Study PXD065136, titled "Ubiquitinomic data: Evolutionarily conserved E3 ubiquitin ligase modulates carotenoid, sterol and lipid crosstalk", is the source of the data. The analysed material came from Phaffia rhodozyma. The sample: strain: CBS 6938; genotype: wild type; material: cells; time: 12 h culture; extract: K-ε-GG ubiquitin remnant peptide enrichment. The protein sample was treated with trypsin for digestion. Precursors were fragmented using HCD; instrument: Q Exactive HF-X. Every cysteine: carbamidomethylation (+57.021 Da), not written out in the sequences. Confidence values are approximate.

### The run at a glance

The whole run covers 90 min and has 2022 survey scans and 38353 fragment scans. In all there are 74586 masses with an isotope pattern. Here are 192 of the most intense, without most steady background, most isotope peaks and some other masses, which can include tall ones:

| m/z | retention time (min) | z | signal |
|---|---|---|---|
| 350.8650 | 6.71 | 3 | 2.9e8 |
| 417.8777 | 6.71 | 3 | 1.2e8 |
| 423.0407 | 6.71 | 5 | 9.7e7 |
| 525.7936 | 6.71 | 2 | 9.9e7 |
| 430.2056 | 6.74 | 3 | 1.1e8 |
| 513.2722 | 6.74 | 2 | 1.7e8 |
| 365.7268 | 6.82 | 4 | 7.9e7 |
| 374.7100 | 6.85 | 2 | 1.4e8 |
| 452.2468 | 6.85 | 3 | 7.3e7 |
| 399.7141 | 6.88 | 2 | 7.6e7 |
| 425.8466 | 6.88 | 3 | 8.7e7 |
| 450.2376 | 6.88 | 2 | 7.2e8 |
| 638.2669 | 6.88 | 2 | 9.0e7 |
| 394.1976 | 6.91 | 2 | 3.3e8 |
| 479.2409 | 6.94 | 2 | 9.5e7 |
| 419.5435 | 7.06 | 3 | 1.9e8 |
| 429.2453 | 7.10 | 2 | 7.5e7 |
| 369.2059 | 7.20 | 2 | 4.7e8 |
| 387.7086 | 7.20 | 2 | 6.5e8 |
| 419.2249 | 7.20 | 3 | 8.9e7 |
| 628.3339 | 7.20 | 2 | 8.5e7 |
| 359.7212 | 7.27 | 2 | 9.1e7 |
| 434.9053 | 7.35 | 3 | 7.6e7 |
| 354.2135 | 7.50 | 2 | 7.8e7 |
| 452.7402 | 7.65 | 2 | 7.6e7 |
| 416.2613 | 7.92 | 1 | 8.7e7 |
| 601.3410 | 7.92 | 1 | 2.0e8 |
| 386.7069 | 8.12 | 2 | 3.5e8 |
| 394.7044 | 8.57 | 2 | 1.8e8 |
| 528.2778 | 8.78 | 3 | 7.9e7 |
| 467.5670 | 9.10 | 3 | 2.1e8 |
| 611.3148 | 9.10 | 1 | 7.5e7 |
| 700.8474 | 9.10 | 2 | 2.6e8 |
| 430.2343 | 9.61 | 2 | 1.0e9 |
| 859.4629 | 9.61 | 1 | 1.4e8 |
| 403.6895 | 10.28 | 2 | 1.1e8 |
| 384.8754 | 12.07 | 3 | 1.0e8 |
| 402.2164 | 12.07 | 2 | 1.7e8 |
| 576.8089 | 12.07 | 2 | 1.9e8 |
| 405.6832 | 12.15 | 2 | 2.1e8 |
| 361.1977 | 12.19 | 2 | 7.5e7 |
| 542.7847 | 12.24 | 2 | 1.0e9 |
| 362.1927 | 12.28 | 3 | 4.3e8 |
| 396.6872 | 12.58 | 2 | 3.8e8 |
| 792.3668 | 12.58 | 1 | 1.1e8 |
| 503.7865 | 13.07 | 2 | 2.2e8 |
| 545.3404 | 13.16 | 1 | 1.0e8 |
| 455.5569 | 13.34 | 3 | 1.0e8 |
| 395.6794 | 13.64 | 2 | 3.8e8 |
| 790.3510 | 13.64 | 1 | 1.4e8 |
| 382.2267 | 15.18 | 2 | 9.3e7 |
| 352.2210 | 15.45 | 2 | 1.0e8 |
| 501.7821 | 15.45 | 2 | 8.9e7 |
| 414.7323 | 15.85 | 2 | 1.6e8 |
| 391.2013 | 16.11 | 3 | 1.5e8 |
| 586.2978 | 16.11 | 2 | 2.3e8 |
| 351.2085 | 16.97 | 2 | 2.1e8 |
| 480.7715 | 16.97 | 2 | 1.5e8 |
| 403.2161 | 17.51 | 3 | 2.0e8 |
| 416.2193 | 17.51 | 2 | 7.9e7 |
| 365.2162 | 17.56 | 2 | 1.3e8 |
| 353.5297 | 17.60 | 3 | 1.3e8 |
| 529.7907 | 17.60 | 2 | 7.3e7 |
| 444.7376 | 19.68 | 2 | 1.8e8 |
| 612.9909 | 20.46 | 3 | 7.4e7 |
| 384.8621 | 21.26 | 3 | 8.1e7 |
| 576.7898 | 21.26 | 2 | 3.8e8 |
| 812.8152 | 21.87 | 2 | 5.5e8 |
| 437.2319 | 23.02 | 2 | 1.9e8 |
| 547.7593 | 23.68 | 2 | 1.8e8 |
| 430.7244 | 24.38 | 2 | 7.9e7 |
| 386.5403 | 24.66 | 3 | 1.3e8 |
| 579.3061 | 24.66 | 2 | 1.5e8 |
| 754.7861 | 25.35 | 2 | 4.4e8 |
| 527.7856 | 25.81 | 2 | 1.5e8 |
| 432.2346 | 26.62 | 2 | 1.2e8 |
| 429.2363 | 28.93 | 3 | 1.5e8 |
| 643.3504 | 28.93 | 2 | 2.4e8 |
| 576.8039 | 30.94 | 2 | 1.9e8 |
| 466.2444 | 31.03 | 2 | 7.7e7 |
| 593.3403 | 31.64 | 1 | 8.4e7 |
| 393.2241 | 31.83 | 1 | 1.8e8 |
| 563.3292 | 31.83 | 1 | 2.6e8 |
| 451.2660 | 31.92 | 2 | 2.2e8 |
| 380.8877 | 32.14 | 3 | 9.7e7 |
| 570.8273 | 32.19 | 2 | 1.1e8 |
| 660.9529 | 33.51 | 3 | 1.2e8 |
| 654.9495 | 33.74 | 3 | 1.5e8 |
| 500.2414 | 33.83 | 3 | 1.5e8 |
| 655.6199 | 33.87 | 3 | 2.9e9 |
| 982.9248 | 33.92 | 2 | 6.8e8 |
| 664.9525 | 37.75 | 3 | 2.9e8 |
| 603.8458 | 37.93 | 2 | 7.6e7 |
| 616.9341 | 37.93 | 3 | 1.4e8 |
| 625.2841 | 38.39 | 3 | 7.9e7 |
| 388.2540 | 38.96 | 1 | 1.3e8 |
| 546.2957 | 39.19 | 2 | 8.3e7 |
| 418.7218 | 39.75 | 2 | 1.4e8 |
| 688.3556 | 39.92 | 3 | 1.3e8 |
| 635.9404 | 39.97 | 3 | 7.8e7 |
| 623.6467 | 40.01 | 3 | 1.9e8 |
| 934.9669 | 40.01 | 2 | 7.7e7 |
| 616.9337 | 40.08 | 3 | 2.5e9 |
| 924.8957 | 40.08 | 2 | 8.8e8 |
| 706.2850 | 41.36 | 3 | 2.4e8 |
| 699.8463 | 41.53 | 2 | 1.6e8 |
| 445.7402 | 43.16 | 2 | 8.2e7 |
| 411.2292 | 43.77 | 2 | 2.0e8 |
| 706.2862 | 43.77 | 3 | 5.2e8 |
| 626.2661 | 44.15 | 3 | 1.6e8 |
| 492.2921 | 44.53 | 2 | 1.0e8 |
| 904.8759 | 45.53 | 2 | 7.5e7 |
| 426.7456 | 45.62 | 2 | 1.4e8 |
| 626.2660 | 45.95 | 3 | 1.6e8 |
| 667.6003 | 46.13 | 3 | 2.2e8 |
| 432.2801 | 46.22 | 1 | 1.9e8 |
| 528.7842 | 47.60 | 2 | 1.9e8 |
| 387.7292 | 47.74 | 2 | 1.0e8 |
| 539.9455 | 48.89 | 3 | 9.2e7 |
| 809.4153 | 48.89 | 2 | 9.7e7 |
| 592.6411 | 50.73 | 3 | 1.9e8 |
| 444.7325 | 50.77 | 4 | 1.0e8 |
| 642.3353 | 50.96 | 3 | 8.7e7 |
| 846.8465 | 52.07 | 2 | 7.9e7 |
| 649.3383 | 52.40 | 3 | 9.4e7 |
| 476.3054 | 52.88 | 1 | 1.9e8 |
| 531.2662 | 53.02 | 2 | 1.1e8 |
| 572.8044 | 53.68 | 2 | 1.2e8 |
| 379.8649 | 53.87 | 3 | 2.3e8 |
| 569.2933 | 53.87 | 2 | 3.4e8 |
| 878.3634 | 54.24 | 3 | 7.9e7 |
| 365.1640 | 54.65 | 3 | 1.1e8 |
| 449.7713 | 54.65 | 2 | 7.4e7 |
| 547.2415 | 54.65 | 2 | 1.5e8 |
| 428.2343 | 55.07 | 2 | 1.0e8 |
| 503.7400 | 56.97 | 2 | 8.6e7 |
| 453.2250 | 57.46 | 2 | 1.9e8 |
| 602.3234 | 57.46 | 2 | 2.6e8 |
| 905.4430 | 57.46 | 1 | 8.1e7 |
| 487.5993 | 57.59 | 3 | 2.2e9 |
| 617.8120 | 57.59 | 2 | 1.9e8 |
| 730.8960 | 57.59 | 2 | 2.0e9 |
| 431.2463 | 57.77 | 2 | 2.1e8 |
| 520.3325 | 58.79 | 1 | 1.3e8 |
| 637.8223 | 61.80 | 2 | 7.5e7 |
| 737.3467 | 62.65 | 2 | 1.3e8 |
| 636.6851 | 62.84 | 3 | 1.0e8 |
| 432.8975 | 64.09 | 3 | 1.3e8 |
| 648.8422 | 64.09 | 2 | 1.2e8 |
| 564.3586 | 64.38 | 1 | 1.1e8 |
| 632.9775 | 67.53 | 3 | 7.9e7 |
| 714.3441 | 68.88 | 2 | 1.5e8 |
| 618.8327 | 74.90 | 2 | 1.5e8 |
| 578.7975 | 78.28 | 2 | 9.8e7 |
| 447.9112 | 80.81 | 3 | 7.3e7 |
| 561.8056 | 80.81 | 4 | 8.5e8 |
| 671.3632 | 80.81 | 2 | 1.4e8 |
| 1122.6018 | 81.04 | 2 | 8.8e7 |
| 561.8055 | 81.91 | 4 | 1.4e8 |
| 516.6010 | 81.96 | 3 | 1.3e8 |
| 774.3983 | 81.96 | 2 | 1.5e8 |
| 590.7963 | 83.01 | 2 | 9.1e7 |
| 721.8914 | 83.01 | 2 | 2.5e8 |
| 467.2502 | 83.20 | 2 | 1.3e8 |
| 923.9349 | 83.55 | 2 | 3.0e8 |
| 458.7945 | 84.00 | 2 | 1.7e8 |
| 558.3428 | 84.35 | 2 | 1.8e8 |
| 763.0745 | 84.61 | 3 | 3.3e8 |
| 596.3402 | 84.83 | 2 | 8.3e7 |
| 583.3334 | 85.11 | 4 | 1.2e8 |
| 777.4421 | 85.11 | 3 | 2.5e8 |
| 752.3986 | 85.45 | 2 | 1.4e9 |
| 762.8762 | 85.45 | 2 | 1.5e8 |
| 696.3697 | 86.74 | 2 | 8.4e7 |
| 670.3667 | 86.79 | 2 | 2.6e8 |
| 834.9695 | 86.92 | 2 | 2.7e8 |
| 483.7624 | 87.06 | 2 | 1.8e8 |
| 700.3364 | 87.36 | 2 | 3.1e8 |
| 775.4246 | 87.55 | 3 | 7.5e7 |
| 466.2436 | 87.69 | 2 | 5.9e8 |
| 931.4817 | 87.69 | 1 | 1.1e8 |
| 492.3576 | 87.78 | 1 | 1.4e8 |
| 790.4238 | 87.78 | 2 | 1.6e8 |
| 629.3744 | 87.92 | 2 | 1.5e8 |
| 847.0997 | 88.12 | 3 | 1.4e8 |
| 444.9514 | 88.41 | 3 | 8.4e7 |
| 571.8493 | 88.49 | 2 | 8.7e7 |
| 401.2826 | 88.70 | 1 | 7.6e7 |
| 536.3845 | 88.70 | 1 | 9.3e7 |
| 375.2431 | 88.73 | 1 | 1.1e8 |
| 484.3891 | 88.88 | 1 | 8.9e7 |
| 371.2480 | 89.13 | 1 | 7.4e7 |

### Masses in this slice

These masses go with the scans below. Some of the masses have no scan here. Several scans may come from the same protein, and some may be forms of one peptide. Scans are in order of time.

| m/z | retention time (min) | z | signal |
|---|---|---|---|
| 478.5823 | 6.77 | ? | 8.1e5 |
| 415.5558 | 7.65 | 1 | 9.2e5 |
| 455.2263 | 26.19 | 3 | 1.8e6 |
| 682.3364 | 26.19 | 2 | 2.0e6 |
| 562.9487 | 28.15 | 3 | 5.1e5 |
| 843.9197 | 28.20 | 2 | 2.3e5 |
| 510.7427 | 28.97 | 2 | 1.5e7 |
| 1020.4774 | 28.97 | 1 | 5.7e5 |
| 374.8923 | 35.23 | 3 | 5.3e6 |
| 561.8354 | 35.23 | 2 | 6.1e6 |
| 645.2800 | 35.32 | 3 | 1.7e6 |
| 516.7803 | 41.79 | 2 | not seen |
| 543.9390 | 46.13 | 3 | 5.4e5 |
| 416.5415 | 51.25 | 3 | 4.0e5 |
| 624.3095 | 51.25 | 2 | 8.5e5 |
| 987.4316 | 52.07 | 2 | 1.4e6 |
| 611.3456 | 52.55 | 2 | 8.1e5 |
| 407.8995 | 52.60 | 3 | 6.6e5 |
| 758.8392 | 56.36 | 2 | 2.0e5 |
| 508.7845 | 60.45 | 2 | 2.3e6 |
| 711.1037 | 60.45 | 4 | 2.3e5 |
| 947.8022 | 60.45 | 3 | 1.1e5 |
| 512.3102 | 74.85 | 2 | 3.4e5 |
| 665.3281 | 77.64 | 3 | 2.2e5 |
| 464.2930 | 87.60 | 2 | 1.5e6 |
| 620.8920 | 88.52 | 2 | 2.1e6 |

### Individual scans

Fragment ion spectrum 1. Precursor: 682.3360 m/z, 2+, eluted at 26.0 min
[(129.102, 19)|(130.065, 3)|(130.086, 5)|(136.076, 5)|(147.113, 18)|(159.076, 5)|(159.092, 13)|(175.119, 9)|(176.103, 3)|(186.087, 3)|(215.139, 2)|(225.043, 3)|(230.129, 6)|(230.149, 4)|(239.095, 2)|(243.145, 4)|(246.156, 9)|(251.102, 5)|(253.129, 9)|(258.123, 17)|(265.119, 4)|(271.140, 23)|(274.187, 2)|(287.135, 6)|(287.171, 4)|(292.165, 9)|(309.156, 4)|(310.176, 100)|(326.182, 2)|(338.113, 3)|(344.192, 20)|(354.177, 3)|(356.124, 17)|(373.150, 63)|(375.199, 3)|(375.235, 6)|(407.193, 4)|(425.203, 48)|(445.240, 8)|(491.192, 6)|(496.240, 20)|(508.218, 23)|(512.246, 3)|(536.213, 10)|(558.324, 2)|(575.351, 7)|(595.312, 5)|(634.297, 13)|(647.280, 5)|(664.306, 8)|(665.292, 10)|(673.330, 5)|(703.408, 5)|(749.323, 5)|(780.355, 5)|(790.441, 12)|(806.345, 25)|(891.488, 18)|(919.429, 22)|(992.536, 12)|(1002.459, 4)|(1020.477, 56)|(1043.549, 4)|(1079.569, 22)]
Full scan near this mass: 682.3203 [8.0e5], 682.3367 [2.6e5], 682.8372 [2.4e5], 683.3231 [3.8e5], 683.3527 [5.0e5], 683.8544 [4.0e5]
Call: TK[GG]TLGDQMEAR
Conf.: 99%
Next best: none
Protein: Ribosomal protein L19 (A0A0F7SLK1, Phaffia rhodozyma)
Assignments: 175.119 (y(1)), 246.156 (y(2)), 375.199 (y(3)), 634.297 (y(5)), 749.323 (y(6)), 806.345 (y(7)), 919.429 (y(8)), 1020.477 (y(9)), 344.192 (b(2)), 445.240 (b(3)), 558.324 (b(4)), 1002.459 (y(9)-H2O), 326.182 (b(2)-H2O), 673.330 (prec-H2O^2)

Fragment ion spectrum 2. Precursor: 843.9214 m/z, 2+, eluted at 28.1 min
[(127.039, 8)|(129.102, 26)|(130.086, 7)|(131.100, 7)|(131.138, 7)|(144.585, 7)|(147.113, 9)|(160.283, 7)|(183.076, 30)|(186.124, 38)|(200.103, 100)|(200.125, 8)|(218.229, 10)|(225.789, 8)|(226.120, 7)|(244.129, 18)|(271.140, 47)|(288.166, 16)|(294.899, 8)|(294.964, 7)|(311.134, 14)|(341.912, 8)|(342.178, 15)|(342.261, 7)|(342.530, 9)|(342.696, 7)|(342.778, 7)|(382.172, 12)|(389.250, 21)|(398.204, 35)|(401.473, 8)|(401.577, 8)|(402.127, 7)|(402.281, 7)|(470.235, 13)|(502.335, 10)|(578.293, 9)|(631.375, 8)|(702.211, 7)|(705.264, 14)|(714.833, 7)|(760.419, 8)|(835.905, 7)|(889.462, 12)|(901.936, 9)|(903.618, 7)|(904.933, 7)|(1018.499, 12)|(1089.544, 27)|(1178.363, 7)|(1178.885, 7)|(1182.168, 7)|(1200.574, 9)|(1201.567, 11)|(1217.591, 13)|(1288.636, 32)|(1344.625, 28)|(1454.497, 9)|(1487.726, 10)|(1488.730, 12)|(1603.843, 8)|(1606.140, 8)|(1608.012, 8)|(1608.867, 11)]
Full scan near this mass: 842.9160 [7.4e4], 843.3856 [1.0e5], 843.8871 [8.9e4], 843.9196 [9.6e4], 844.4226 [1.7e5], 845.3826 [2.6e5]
Call: AQAQAQAEEEELK[GG]K
Conf.: 99%
Next best: none
Protein: OTU (Ovarian tumor)-like cysteine protease (A0A0F7SUI4, Phaffia rhodozyma)
Assignments: 147.113 (y(1)), 389.250 (y(2)), 502.335 (y(3)), 631.375 (y(4)), 760.419 (y(5)), 889.462 (y(6)), 1018.499 (y(7)), 1089.544 (y(8)), 1217.591 (y(9)), 1288.636 (y(10)), 1487.726 (y(12)), 200.103 (b(2)), 271.140 (b(3)), 470.235 (b(5)), 129.102 (y(1)-H2O), 130.086 (y(1)-NH3), 1200.574 (y(9)-NH3), 183.076 (b(2)-NH3), 382.172 (b(4)-NH3), 1201.567 (y(9)-NH3 13C), 1488.730 (y(12) 13C)

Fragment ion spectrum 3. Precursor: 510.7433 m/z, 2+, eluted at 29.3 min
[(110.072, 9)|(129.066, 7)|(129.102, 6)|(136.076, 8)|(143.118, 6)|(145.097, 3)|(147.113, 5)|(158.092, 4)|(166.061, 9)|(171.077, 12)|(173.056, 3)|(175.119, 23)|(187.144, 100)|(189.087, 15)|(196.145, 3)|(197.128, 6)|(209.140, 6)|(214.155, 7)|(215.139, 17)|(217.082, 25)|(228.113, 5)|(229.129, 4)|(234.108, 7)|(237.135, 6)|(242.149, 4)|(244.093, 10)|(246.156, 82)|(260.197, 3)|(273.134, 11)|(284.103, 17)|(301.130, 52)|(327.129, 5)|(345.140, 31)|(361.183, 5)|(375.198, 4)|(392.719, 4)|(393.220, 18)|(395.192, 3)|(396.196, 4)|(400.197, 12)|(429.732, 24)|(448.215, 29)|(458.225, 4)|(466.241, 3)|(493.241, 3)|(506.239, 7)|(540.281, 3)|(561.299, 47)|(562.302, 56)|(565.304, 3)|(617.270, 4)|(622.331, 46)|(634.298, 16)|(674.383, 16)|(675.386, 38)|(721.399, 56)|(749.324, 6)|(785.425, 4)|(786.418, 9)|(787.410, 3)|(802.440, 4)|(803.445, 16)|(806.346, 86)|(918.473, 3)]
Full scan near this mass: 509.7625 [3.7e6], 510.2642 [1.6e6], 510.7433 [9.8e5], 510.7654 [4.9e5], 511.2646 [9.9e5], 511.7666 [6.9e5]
Against scan 1, this peptide measures about 343.19 Da lighter. Shared peaks include that scan's y(1), y(2), y(3), y(5), y(6) and y(7). Moved by the same mass: scan 1's b(4) to 215.139 (b(2) here).
Call: TLGDQMEAR
Conf.: 99%
Next best: none
Protein: Ribosomal protein L19 (A0A0F7SLK1, Phaffia rhodozyma)
Assignments: 175.119 (y(1)), 246.156 (y(2)), 375.198 (y(3)), 506.239 (y(4)), 634.298 (y(5)), 749.324 (y(6)), 806.346 (y(7)), 215.139 (b(2)), 158.092 (y(1)-NH3), 229.129 (y(2)-NH3), 617.270 (y(5)-NH3), 197.128 (b(2)-H2O), 187.144 (a(2))

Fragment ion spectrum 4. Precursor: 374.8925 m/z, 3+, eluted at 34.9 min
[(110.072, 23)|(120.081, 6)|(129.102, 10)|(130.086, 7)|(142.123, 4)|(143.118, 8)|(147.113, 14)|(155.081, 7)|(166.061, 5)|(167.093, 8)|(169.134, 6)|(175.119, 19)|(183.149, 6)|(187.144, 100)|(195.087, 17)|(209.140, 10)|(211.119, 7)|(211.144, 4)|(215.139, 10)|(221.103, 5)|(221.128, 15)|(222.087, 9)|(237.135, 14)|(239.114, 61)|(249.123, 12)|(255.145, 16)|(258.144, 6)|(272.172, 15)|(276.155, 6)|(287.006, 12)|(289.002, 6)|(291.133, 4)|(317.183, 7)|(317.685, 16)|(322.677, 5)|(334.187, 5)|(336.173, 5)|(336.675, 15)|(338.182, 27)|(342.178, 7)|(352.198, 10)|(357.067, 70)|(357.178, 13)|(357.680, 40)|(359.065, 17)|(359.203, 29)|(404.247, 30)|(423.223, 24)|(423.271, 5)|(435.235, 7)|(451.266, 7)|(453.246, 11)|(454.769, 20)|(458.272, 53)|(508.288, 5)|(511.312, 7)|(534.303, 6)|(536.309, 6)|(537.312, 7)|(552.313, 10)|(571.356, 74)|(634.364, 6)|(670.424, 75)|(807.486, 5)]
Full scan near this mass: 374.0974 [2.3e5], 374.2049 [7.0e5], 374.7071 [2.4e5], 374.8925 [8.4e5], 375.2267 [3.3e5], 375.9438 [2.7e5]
Call: TLTHVIVSPR
Conf.: 99%
Next best: none
Protein: Phosphoglycerate mutase (A0A0F7SWD0, Phaffia rhodozyma)
Assignments: 175.119 (y(1)), 272.172 (y(2)), 359.203 (y(3)), 458.272 (y(4)), 571.356 (y(5)), 670.424 (y(6)), 807.486 (y(7)), 404.247 (y(7)^2), 454.769 (y(8)^2), 511.312 (y(9)^2), 215.139 (b(2)), 453.246 (b(4)), 552.313 (b(5)), 255.145 (y(2)-NH3), 342.178 (y(3)-NH3), 221.128 (y(4)-NH3^2), 435.235 (b(4)-H2O), 534.303 (b(5)-H2O), 187.144 (a(2)), 209.140 (int. HV-CO), 211.119 (int. TH-CO), 221.103 (int. TH-H2O), 237.135 (int. HV), 239.114 (int. TH), 334.187 (int. LTH-H2O), 338.182 (int. THV), 352.198 (int. LTH), 451.266 (int. LTHV), 110.072 (immonium H)

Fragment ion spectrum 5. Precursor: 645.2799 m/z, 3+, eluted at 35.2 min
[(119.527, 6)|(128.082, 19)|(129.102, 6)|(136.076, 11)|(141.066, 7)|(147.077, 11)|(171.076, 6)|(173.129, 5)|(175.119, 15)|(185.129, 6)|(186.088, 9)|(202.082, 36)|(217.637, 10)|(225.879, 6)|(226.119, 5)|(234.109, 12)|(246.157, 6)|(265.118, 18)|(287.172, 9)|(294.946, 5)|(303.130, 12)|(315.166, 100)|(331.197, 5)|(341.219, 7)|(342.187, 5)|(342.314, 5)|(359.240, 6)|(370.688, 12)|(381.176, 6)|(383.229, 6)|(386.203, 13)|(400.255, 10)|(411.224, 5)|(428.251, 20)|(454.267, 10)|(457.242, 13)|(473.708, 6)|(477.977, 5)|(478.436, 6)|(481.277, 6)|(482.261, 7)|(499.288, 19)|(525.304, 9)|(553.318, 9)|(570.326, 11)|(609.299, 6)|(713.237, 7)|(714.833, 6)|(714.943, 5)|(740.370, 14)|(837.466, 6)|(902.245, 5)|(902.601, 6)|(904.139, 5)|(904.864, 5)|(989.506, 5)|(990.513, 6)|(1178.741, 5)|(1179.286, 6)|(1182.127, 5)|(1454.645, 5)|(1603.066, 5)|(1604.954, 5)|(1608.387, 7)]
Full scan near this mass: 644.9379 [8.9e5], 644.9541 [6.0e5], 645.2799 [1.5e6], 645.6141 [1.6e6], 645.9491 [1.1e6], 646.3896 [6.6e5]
Call: no reliable match

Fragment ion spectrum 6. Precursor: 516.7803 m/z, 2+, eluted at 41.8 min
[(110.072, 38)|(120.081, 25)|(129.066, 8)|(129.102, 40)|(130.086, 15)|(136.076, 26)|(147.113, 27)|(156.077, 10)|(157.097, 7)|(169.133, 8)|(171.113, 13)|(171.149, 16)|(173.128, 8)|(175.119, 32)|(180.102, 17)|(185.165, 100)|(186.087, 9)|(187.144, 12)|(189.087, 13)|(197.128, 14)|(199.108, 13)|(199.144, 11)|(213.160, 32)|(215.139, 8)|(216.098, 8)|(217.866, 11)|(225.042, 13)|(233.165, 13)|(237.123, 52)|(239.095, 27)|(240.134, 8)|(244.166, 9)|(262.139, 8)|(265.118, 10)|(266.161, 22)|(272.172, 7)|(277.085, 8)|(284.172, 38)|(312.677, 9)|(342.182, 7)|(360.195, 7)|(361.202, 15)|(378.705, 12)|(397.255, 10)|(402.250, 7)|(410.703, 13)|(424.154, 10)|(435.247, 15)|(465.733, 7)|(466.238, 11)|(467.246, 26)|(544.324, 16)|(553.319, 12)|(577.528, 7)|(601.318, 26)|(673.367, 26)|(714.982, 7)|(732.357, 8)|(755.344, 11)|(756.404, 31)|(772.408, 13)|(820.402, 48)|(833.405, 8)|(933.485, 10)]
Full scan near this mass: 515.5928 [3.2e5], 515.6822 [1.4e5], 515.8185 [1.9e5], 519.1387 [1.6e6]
Call: VLM[Oxidation]EFIHK
Conf.: 99%
Next best: none
Protein: Ribosomal protein L19 (A0A0F7SLK1, Phaffia rhodozyma)
Assignments: 147.113 (y(1)), 284.172 (y(2)), 397.255 (y(3)), 544.324 (y(4)), 673.367 (y(5)), 820.402 (y(6)), 410.703 (y(6)^2), 933.485 (y(7)), 467.246 (y(7)^2), 213.160 (b(2)), 360.195 (b(3)), 129.102 (y(1)-H2O), 130.086 (y(1)-NH3), 266.161 (y(2)-H2O), 756.404 (y(6)-CH4SO), 378.705 (y(6)-CH4SO^2), 435.247 (y(7)-CH4SO^2), 342.182 (b(3)-H2O), 185.165 (a(2)), 424.154 (int. M[Oxidation]EF), 110.072 (immonium H), 120.081 (immonium F)

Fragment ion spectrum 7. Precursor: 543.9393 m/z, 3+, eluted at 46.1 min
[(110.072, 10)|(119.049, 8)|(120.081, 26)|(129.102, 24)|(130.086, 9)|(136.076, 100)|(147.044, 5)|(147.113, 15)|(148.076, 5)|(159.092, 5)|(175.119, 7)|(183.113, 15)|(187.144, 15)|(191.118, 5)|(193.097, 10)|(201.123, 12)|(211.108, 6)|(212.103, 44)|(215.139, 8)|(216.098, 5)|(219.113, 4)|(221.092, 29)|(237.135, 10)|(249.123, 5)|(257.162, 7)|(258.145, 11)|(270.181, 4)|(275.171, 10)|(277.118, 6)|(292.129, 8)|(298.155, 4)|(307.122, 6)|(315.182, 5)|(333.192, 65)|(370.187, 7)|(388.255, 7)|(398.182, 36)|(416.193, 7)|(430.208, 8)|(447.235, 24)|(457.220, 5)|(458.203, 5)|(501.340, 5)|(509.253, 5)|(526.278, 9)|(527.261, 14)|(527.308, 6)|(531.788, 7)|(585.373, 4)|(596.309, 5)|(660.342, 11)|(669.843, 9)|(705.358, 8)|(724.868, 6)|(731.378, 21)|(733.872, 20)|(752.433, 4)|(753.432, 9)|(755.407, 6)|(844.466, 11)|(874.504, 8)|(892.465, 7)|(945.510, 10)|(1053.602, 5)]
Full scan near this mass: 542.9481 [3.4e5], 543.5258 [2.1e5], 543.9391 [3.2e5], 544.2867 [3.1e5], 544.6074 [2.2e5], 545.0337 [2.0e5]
Call: YGAFEGLHTHEIQK
Conf.: 99%
Next best: none
Protein: Phosphoglycerate mutase (A0A0F7SWD0, Phaffia rhodozyma)
Assignments: 147.113 (y(1)), 275.171 (y(2)), 388.255 (y(3)), 755.407 (y(6)), 892.465 (y(7)), 531.788 (y(9)^2), 596.309 (y(10)^2), 669.843 (y(11)^2), 705.358 (y(12)^2), 733.872 (y(13)^2), 221.092 (b(2)), 292.129 (b(3)), 129.102 (y(1)-H2O), 130.086 (y(1)-NH3), 257.162 (y(2)-H2O), 258.145 (y(2)-NH3), 724.868 (y(13)-H2O^2), 193.097 (a(2)), 110.072 (immonium H), 120.081 (immonium F), 136.076 (immonium Y)

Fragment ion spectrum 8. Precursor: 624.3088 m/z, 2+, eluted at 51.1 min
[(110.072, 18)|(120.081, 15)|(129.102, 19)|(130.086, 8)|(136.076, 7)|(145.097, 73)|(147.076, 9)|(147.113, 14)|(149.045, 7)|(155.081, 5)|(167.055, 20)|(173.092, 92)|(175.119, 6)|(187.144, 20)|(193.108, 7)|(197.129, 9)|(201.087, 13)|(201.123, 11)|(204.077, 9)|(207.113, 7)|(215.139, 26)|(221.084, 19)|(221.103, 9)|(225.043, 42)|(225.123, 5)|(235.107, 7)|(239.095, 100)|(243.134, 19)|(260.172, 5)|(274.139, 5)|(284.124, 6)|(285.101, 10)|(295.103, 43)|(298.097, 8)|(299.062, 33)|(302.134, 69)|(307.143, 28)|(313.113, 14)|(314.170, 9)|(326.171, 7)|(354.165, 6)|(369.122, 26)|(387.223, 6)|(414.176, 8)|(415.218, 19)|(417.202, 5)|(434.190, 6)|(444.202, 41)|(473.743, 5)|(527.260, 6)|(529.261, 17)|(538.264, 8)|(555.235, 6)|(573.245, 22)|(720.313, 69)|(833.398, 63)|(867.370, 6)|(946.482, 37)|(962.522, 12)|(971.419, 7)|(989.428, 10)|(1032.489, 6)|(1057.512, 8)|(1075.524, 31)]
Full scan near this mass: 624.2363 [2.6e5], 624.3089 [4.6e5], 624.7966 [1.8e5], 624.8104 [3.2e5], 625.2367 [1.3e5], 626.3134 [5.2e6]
Call: TAELLFEHCK
Conf.: 99%
Next best: none
Protein: Phosphoglycerate mutase (A0A0F7SWD0, Phaffia rhodozyma)
Assignments: 147.113 (y(1)), 307.143 (y(2)), 444.202 (y(3)), 573.245 (y(4)), 720.313 (y(5)), 833.398 (y(6)), 417.202 (y(6)^2), 946.482 (y(7)), 473.743 (y(7)^2), 1075.524 (y(8)), 538.264 (y(8)^2), 173.092 (b(2)), 302.134 (b(3)), 415.218 (b(4)), 129.102 (y(1)-H2O), 130.086 (y(1)-NH3), 555.235 (y(4)-H2O), 1057.512 (y(8)-H2O), 529.261 (y(8)-H2O^2), 155.081 (b(2)-H2O), 284.124 (b(3)-H2O), 145.097 (a(2)), 274.139 (a(3)), 387.223 (a(4)), 201.087 (int. AE), 215.139 (int. EL-CO), 225.123 (int. EL-H2O), 243.134 (int. EL), 298.097 (int. HC), 314.170 (int. AEL), 414.176 (int. FEH), 527.260 (int. LFEH), 110.072 (immonium H), 120.081 (immonium F)

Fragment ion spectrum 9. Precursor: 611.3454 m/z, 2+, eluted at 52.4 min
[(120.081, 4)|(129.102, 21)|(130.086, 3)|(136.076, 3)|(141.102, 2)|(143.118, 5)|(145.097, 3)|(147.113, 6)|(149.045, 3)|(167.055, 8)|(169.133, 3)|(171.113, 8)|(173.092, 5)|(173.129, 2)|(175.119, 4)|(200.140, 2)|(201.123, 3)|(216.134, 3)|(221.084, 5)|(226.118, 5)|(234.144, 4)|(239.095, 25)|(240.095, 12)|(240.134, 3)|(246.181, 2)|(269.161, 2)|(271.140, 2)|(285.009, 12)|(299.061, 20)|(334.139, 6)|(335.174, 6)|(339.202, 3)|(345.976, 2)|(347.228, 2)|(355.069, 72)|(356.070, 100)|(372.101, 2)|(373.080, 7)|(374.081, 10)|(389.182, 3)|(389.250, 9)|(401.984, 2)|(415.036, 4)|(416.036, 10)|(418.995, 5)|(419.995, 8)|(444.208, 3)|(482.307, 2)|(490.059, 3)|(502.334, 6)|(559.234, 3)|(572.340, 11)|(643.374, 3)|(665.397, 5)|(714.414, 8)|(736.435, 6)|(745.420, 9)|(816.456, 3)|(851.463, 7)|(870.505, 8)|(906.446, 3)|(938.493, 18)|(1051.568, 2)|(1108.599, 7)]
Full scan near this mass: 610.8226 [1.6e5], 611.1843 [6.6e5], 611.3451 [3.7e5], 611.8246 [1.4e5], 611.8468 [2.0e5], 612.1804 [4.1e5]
Call: IGISDAYLK[GG]K
Conf.: 99%
Next best: none
Protein: COP9 signalosome complex subunit 3 (A0A0F7SGQ1, Phaffia rhodozyma)
Assignments: 147.113 (y(1)), 389.250 (y(2)), 502.334 (y(3)), 665.397 (y(4)), 736.435 (y(5)), 851.463 (y(6)), 938.493 (y(7)), 1051.568 (y(8)), 1108.599 (y(9)), 171.113 (b(2)), 129.102 (y(1)-H2O), 130.086 (y(1)-NH3), 143.118 (a(2)), 136.076 (immonium Y)

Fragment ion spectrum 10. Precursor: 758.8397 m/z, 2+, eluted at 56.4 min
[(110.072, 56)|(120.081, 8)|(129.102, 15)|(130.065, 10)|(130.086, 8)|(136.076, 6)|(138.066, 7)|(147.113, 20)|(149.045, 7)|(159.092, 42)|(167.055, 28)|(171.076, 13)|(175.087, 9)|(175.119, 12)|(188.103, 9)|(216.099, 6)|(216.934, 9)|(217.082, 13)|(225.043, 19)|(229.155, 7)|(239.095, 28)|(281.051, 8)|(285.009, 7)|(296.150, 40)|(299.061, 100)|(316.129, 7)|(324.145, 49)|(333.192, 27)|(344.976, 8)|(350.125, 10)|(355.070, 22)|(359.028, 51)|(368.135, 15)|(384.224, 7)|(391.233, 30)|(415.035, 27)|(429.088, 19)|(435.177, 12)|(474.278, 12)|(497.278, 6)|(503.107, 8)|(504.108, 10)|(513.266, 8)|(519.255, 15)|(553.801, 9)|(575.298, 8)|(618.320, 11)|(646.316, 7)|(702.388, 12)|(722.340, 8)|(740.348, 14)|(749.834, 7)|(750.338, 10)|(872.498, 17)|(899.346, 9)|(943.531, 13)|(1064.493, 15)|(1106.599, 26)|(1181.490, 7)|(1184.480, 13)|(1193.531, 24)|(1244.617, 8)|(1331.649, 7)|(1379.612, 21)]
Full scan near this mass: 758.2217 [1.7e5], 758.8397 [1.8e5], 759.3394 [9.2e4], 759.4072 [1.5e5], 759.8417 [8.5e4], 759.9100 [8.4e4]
Call: HWETSEEVGEWK
Conf.: 99%
Next best: none
Protein: Phosphoglycerate mutase (A0A0F7SWD0, Phaffia rhodozyma)
Assignments: 147.113 (y(1)), 333.192 (y(2)), 519.255 (y(4)), 618.320 (y(5)), 1064.493 (y(9)), 1193.531 (y(10)), 1379.612 (y(11)), 324.145 (b(2)), 899.346 (b(7)), 1184.480 (b(10)), 129.102 (y(1)-H2O), 130.086 (y(1)-NH3), 435.177 (b(3)-H2O), 296.150 (a(2)), 749.834 (prec-H2O^2), 110.072 (immonium H), 159.092 (immonium W), 750.338 (prec-H2O^2 13C)

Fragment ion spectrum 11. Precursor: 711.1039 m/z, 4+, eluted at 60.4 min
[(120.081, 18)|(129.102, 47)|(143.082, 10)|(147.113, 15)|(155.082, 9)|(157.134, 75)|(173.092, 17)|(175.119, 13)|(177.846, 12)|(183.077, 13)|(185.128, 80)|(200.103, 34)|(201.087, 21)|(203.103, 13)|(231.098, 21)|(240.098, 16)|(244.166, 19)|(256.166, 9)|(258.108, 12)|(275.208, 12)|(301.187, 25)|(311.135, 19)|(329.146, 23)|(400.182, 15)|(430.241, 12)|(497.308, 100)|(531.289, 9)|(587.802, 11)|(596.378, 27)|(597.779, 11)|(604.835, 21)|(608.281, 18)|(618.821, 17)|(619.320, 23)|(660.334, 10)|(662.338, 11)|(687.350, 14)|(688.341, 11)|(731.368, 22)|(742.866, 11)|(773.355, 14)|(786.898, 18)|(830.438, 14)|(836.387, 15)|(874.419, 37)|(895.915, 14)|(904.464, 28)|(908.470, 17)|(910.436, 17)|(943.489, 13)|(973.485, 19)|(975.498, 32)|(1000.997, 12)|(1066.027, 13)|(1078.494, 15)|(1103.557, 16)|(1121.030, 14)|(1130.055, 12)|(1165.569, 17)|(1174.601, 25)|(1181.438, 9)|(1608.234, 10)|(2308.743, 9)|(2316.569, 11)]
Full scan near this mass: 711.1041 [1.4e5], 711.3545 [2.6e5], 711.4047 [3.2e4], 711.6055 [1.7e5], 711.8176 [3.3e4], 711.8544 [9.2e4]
Call: LAAEQAQEDAK[GG]AQAQAQAEEEELKK
Conf.: 99%
Next best: none
Protein: OTU (Ovarian tumor)-like cysteine protease (A0A0F7SUI4, Phaffia rhodozyma)
Assignments: 147.113 (y(1)), 275.208 (y(2)), 904.464 (y(7)), 975.498 (y(8)), 1103.557 (y(9)), 1174.601 (y(10)), 587.802 (y(10)^2), 687.350 (y(12)^2), 786.898 (y(14)^2), 943.489 (y(16)^2), 1000.997 (y(17)^2), 185.128 (b(2)), 256.166 (b(3)), 129.102 (y(1)-H2O), 742.866 (y(13)-NH3^2), 1121.030 (y(19)-NH3^2), 157.134 (a(2)), 311.135 (int. AEQ-H2O), 329.146 (int. AEQ), 400.182 (int. AAEQ)

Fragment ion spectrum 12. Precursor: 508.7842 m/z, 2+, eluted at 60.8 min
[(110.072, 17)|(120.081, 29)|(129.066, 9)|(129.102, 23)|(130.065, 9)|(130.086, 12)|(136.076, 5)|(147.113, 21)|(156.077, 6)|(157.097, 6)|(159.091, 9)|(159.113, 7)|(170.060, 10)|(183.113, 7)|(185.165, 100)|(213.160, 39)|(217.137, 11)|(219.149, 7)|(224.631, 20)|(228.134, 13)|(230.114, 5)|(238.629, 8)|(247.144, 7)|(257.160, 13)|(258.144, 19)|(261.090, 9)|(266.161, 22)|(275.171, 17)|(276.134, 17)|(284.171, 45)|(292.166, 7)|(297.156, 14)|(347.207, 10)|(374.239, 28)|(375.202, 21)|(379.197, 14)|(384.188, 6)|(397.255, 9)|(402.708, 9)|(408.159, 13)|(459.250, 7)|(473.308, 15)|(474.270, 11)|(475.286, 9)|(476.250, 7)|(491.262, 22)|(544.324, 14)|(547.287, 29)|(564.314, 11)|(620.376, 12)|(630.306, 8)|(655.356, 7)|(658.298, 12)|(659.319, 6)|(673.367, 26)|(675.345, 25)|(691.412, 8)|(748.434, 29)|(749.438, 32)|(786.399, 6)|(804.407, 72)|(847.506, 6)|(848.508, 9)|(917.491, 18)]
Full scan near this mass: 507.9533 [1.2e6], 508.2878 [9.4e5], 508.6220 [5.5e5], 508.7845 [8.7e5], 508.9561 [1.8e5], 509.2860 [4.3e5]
Against scan 6, this peptide measures about 15.99 Da lighter. Shared peaks include scan 6's b(2), y(1), y(2), y(3), y(4) and y(5). Shifted by that mass, divided by the ion's charge: that scan's y(6) to 804.407, y(6)^2 to 402.708, y(7) to 917.491, y(7)^2 to 459.250.
Call: VLMEFIHK
Conf.: 99%
Next best: none
Protein: Ribosomal protein L19 (A0A0F7SLK1, Phaffia rhodozyma)
Assignments: 147.113 (y(1)), 284.171 (y(2)), 397.255 (y(3)), 544.324 (y(4)), 673.367 (y(5)), 804.407 (y(6)), 402.708 (y(6)^2), 917.491 (y(7)), 459.250 (y(7)^2), 213.160 (b(2)), 129.102 (y(1)-H2O), 130.086 (y(1)-NH3), 266.161 (y(2)-H2O), 655.356 (y(5)-H2O), 786.399 (y(6)-H2O), 185.165 (a(2)), 261.090 (int. ME), 408.159 (int. MEF), 110.072 (immonium H), 120.081 (immonium F)
Another precursor seems to contribute: KYSPAQVGAFVVQK/3 at m/z 507.95, with 275.171 (y(2)), 292.166 (b(2)), 374.239 (y(3)), 379.197 (b(3)), 473.308 (y(4)), 476.250 (b(4)), 547.287 (b(5)), 620.376 (y(5)), 675.345 (b(6)), 691.412 (y(6)), 748.434 (y(7)), 847.506 (y(8))

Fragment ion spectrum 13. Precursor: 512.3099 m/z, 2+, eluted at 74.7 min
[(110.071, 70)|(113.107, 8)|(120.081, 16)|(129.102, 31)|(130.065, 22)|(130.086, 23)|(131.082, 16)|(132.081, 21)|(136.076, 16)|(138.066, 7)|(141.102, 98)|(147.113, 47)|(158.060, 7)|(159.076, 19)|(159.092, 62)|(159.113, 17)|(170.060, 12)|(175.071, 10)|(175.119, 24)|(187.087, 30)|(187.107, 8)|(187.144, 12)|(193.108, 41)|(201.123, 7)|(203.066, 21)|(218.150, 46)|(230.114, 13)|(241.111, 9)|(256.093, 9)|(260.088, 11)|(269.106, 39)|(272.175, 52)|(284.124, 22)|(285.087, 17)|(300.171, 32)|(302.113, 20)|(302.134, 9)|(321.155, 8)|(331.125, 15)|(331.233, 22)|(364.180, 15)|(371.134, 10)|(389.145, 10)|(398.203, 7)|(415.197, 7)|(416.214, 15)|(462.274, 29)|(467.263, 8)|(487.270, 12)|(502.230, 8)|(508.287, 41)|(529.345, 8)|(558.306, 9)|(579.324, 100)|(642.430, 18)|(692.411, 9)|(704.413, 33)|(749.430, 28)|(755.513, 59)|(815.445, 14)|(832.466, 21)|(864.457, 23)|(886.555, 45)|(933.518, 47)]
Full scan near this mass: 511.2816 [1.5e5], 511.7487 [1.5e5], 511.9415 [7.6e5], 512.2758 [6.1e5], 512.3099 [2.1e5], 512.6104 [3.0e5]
Call: HMLIQLLR
Conf.: 99%
Next best: none
Protein: COP9 signalosome complex subunit 3 (A0A0F7SGQ1, Phaffia rhodozyma)
Assignments: 175.119 (y(1)), 529.345 (y(4)), 642.430 (y(5)), 755.513 (y(6)), 886.555 (y(7)), 269.106 (b(2)), 364.180 (b(3)-H2O), 241.111 (a(2)), 110.071 (immonium H)

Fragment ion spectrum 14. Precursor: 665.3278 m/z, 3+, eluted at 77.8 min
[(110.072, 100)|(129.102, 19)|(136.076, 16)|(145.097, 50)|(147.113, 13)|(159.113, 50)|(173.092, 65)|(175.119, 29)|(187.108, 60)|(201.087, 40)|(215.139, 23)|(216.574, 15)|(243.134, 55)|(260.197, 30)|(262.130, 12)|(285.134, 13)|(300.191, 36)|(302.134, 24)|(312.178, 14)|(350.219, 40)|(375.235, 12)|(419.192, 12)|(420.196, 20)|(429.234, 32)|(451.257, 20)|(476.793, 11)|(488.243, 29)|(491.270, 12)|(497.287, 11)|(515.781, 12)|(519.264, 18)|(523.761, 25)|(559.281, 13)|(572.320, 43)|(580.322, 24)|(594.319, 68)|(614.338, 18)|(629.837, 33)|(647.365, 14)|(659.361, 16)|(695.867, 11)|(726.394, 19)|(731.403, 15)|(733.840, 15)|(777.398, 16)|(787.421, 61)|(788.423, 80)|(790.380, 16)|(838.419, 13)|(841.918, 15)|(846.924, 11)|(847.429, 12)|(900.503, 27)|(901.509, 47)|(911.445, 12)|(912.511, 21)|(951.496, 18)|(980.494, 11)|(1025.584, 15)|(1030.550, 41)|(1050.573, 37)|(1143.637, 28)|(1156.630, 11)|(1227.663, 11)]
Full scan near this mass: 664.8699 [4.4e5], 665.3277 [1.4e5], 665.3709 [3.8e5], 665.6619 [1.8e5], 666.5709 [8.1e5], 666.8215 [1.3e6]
Against scan 8, this peptide measures about 746.36 Da heavier. Recurring here: scan 8's b(2), b(3) and y(1). Shifted by that mass, divided by the ion's charge: scan 8's y(6)^2 to 790.380 (y(12)^2 here), y(7)^2 to 846.924 (y(13)^2 here), y(8)^2 to 911.445 (y(14)^2 here).
Call: TAELLFEHCKNEFDIK
Conf.: 90%
Next best: none
Protein: Phosphoglycerate mutase (A0A0F7SWD0, Phaffia rhodozyma)
Assignments: 147.113 (y(1)), 260.197 (y(2)), 733.840 (y(11)^2), 790.380 (y(12)^2), 846.924 (y(13)^2), 911.445 (y(14)^2), 173.092 (b(2)), 302.134 (b(3)), 129.102 (y(1)-H2O), 838.419 (y(13)-NH3^2), 145.097 (a(2)), 110.072 (immonium H), 847.429 (y(13)^2 13C)
Another precursor seems to contribute: SVLEIGAFHSIR/2 at m/z 664.87, with 175.119 (y(1)), 187.108 (b(2)), 300.191 (b(3)), 375.235 (y(3)), 429.234 (b(4)), 659.361 (y(5)), 787.421 (y(7)), 900.503 (y(8))

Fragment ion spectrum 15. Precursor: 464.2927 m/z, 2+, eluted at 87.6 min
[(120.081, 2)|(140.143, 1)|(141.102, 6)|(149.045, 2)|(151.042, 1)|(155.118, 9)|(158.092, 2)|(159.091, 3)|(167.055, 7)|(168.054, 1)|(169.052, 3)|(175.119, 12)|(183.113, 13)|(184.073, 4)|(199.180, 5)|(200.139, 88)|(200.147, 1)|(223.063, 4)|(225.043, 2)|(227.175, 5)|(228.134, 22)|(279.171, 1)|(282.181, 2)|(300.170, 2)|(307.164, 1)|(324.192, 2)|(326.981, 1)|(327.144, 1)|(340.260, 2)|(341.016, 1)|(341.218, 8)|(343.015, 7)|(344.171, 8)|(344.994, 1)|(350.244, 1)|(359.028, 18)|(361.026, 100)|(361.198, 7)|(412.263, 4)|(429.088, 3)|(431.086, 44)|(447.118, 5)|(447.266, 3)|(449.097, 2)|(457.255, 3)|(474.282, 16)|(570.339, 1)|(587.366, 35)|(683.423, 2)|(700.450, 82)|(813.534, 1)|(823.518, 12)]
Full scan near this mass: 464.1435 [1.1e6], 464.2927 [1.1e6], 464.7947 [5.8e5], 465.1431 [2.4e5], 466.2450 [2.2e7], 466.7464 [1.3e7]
Call: NILLLWR
Conf.: 99%
Next best: none
Protein: COP9 signalosome complex subunit 3 (A0A0F7SGQ1, Phaffia rhodozyma)
Assignments: 175.119 (y(1)), 361.198 (y(2)), 474.282 (y(3)), 587.366 (y(4)), 700.450 (y(5)), 813.534 (y(6)), 228.134 (b(2)), 341.218 (b(3)), 158.092 (y(1)-NH3), 344.171 (y(2)-NH3), 457.255 (y(3)-NH3), 570.339 (y(4)-NH3), 683.423 (y(5)-NH3), 324.192 (b(3)-NH3), 200.139 (a(2)), 199.180 (int. IL-CO), 227.175 (int. IL), 300.170 (int. LW), 340.260 (int. ILL), 159.091 (immonium W)

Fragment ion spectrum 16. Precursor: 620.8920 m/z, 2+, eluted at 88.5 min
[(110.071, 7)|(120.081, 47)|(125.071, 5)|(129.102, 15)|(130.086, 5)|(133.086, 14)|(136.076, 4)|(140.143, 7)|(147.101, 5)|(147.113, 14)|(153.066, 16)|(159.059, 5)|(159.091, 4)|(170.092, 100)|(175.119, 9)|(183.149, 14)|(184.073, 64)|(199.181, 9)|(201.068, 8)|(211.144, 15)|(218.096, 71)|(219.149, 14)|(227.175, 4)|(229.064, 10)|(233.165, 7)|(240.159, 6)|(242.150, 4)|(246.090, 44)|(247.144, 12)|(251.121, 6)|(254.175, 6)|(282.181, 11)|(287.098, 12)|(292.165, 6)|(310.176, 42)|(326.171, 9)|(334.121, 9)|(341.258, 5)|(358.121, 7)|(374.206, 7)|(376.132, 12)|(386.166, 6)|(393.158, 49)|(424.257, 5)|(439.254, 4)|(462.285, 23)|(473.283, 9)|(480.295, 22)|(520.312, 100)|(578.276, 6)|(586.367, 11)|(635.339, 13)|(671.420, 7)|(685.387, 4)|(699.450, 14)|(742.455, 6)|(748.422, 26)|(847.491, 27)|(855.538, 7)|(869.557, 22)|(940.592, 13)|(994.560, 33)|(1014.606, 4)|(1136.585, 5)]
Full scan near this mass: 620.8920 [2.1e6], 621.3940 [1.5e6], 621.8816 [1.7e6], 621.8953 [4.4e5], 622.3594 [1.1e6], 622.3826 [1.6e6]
Call: VSLAGLLILNAR as its M+1 isotope
Conf.: 80%
Next best: anything else (prob. 20%)
Protein: COP9 signalosome complex subunit 3 (A0A0F7SGQ1, Phaffia rhodozyma), if the peptide is right
Assignments: 175.119 (y(1)), 473.283 (y(4)), 586.367 (y(5)), 699.450 (y(6)), 869.557 (y(8)), 940.592 (y(9)), 462.285 (y(9)-NH3^2), 282.181 (b(3)-H2O)

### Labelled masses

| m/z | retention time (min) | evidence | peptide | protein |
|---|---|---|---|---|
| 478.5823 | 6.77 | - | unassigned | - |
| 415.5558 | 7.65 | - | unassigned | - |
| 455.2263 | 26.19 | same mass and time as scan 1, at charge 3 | TK[GG]TLGDQMEAR | Ribosomal protein L19 (A0A0F7SLK1) |
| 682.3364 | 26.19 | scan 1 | TK[GG]TLGDQMEAR | Ribosomal protein L19 (A0A0F7SLK1) |
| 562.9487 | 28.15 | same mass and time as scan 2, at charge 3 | AQAQAQAEEEELK[GG]K | OTU (Ovarian tumor)-like cysteine protease (A0A0F7SUI4) |
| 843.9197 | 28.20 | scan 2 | AQAQAQAEEEELK[GG]K | OTU (Ovarian tumor)-like cysteine protease (A0A0F7SUI4) |
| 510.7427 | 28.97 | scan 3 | TLGDQMEAR | Ribosomal protein L19 (A0A0F7SLK1) |
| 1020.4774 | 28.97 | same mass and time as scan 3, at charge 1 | TLGDQMEAR | Ribosomal protein L19 (A0A0F7SLK1) |
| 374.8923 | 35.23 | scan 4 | TLTHVIVSPR | Phosphoglycerate mutase (A0A0F7SWD0) |
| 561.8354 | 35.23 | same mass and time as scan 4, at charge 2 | TLTHVIVSPR | Phosphoglycerate mutase (A0A0F7SWD0) |
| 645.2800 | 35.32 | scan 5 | unassigned | - |
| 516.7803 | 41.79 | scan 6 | VLM[Oxidation]EFIHK | Ribosomal protein L19 (A0A0F7SLK1) |
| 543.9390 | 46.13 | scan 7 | YGAFEGLHTHEIQK | Phosphoglycerate mutase (A0A0F7SWD0) |
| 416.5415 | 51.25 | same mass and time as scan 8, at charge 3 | TAELLFEHCK | Phosphoglycerate mutase (A0A0F7SWD0) |
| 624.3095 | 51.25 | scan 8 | TAELLFEHCK | Phosphoglycerate mutase (A0A0F7SWD0) |
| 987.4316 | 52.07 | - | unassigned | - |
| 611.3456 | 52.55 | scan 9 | IGISDAYLK[GG]K | COP9 signalosome complex subunit 3 (A0A0F7SGQ1) |
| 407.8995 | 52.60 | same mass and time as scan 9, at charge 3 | IGISDAYLK[GG]K | COP9 signalosome complex subunit 3 (A0A0F7SGQ1) |
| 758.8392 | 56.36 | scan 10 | HWETSEEVGEWK | Phosphoglycerate mutase (A0A0F7SWD0) |
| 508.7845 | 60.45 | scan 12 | VLMEFIHK | Ribosomal protein L19 (A0A0F7SLK1) |
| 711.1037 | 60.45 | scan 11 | LAAEQAQEDAK[GG]AQAQAQAEEEELKK | OTU (Ovarian tumor)-like cysteine protease (A0A0F7SUI4) |
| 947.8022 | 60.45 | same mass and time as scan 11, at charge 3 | LAAEQAQEDAK[GG]AQAQAQAEEEELKK | OTU (Ovarian tumor)-like cysteine protease (A0A0F7SUI4) |
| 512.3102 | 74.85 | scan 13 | HMLIQLLR | COP9 signalosome complex subunit 3 (A0A0F7SGQ1) |
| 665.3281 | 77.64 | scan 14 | TAELLFEHCKNEFDIK | Phosphoglycerate mutase (A0A0F7SWD0) |
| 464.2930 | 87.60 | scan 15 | NILLLWR | COP9 signalosome complex subunit 3 (A0A0F7SGQ1) |
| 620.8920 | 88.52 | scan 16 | VSLAGLLILNAR as its M+1 isotope (uncertain) | COP9 signalosome complex subunit 3 (A0A0F7SGQ1), if the peptide is right |

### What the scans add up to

- Scans 1, 3, 6 and 12: 3 peptides of Ribosomal protein L19 (A0A0F7SLK1, Phaffia rhodozyma). These scans cover residues 140-147 and 155-165 of its 197 residues.
- Scans 2 and 11: 2 peptides of OTU (Ovarian tumor)-like cysteine protease (A0A0F7SUI4, Phaffia rhodozyma). These scans cover residues 52-76 of its 315 residues.
- Scans 4, 7, 8, 10 and 14: 5 peptides of Phosphoglycerate mutase (A0A0F7SWD0, Phaffia rhodozyma). These scans cover residues 58-67 and 73-114 of its 242 residues.
- Scans 9, 13 and 15: 3 peptides of COP9 signalosome complex subunit 3 (A0A0F7SGQ1, Phaffia rhodozyma). These scans cover residues 166-172, 267-274 and 450-459 of its 520 residues. Scan 16 may belong here too.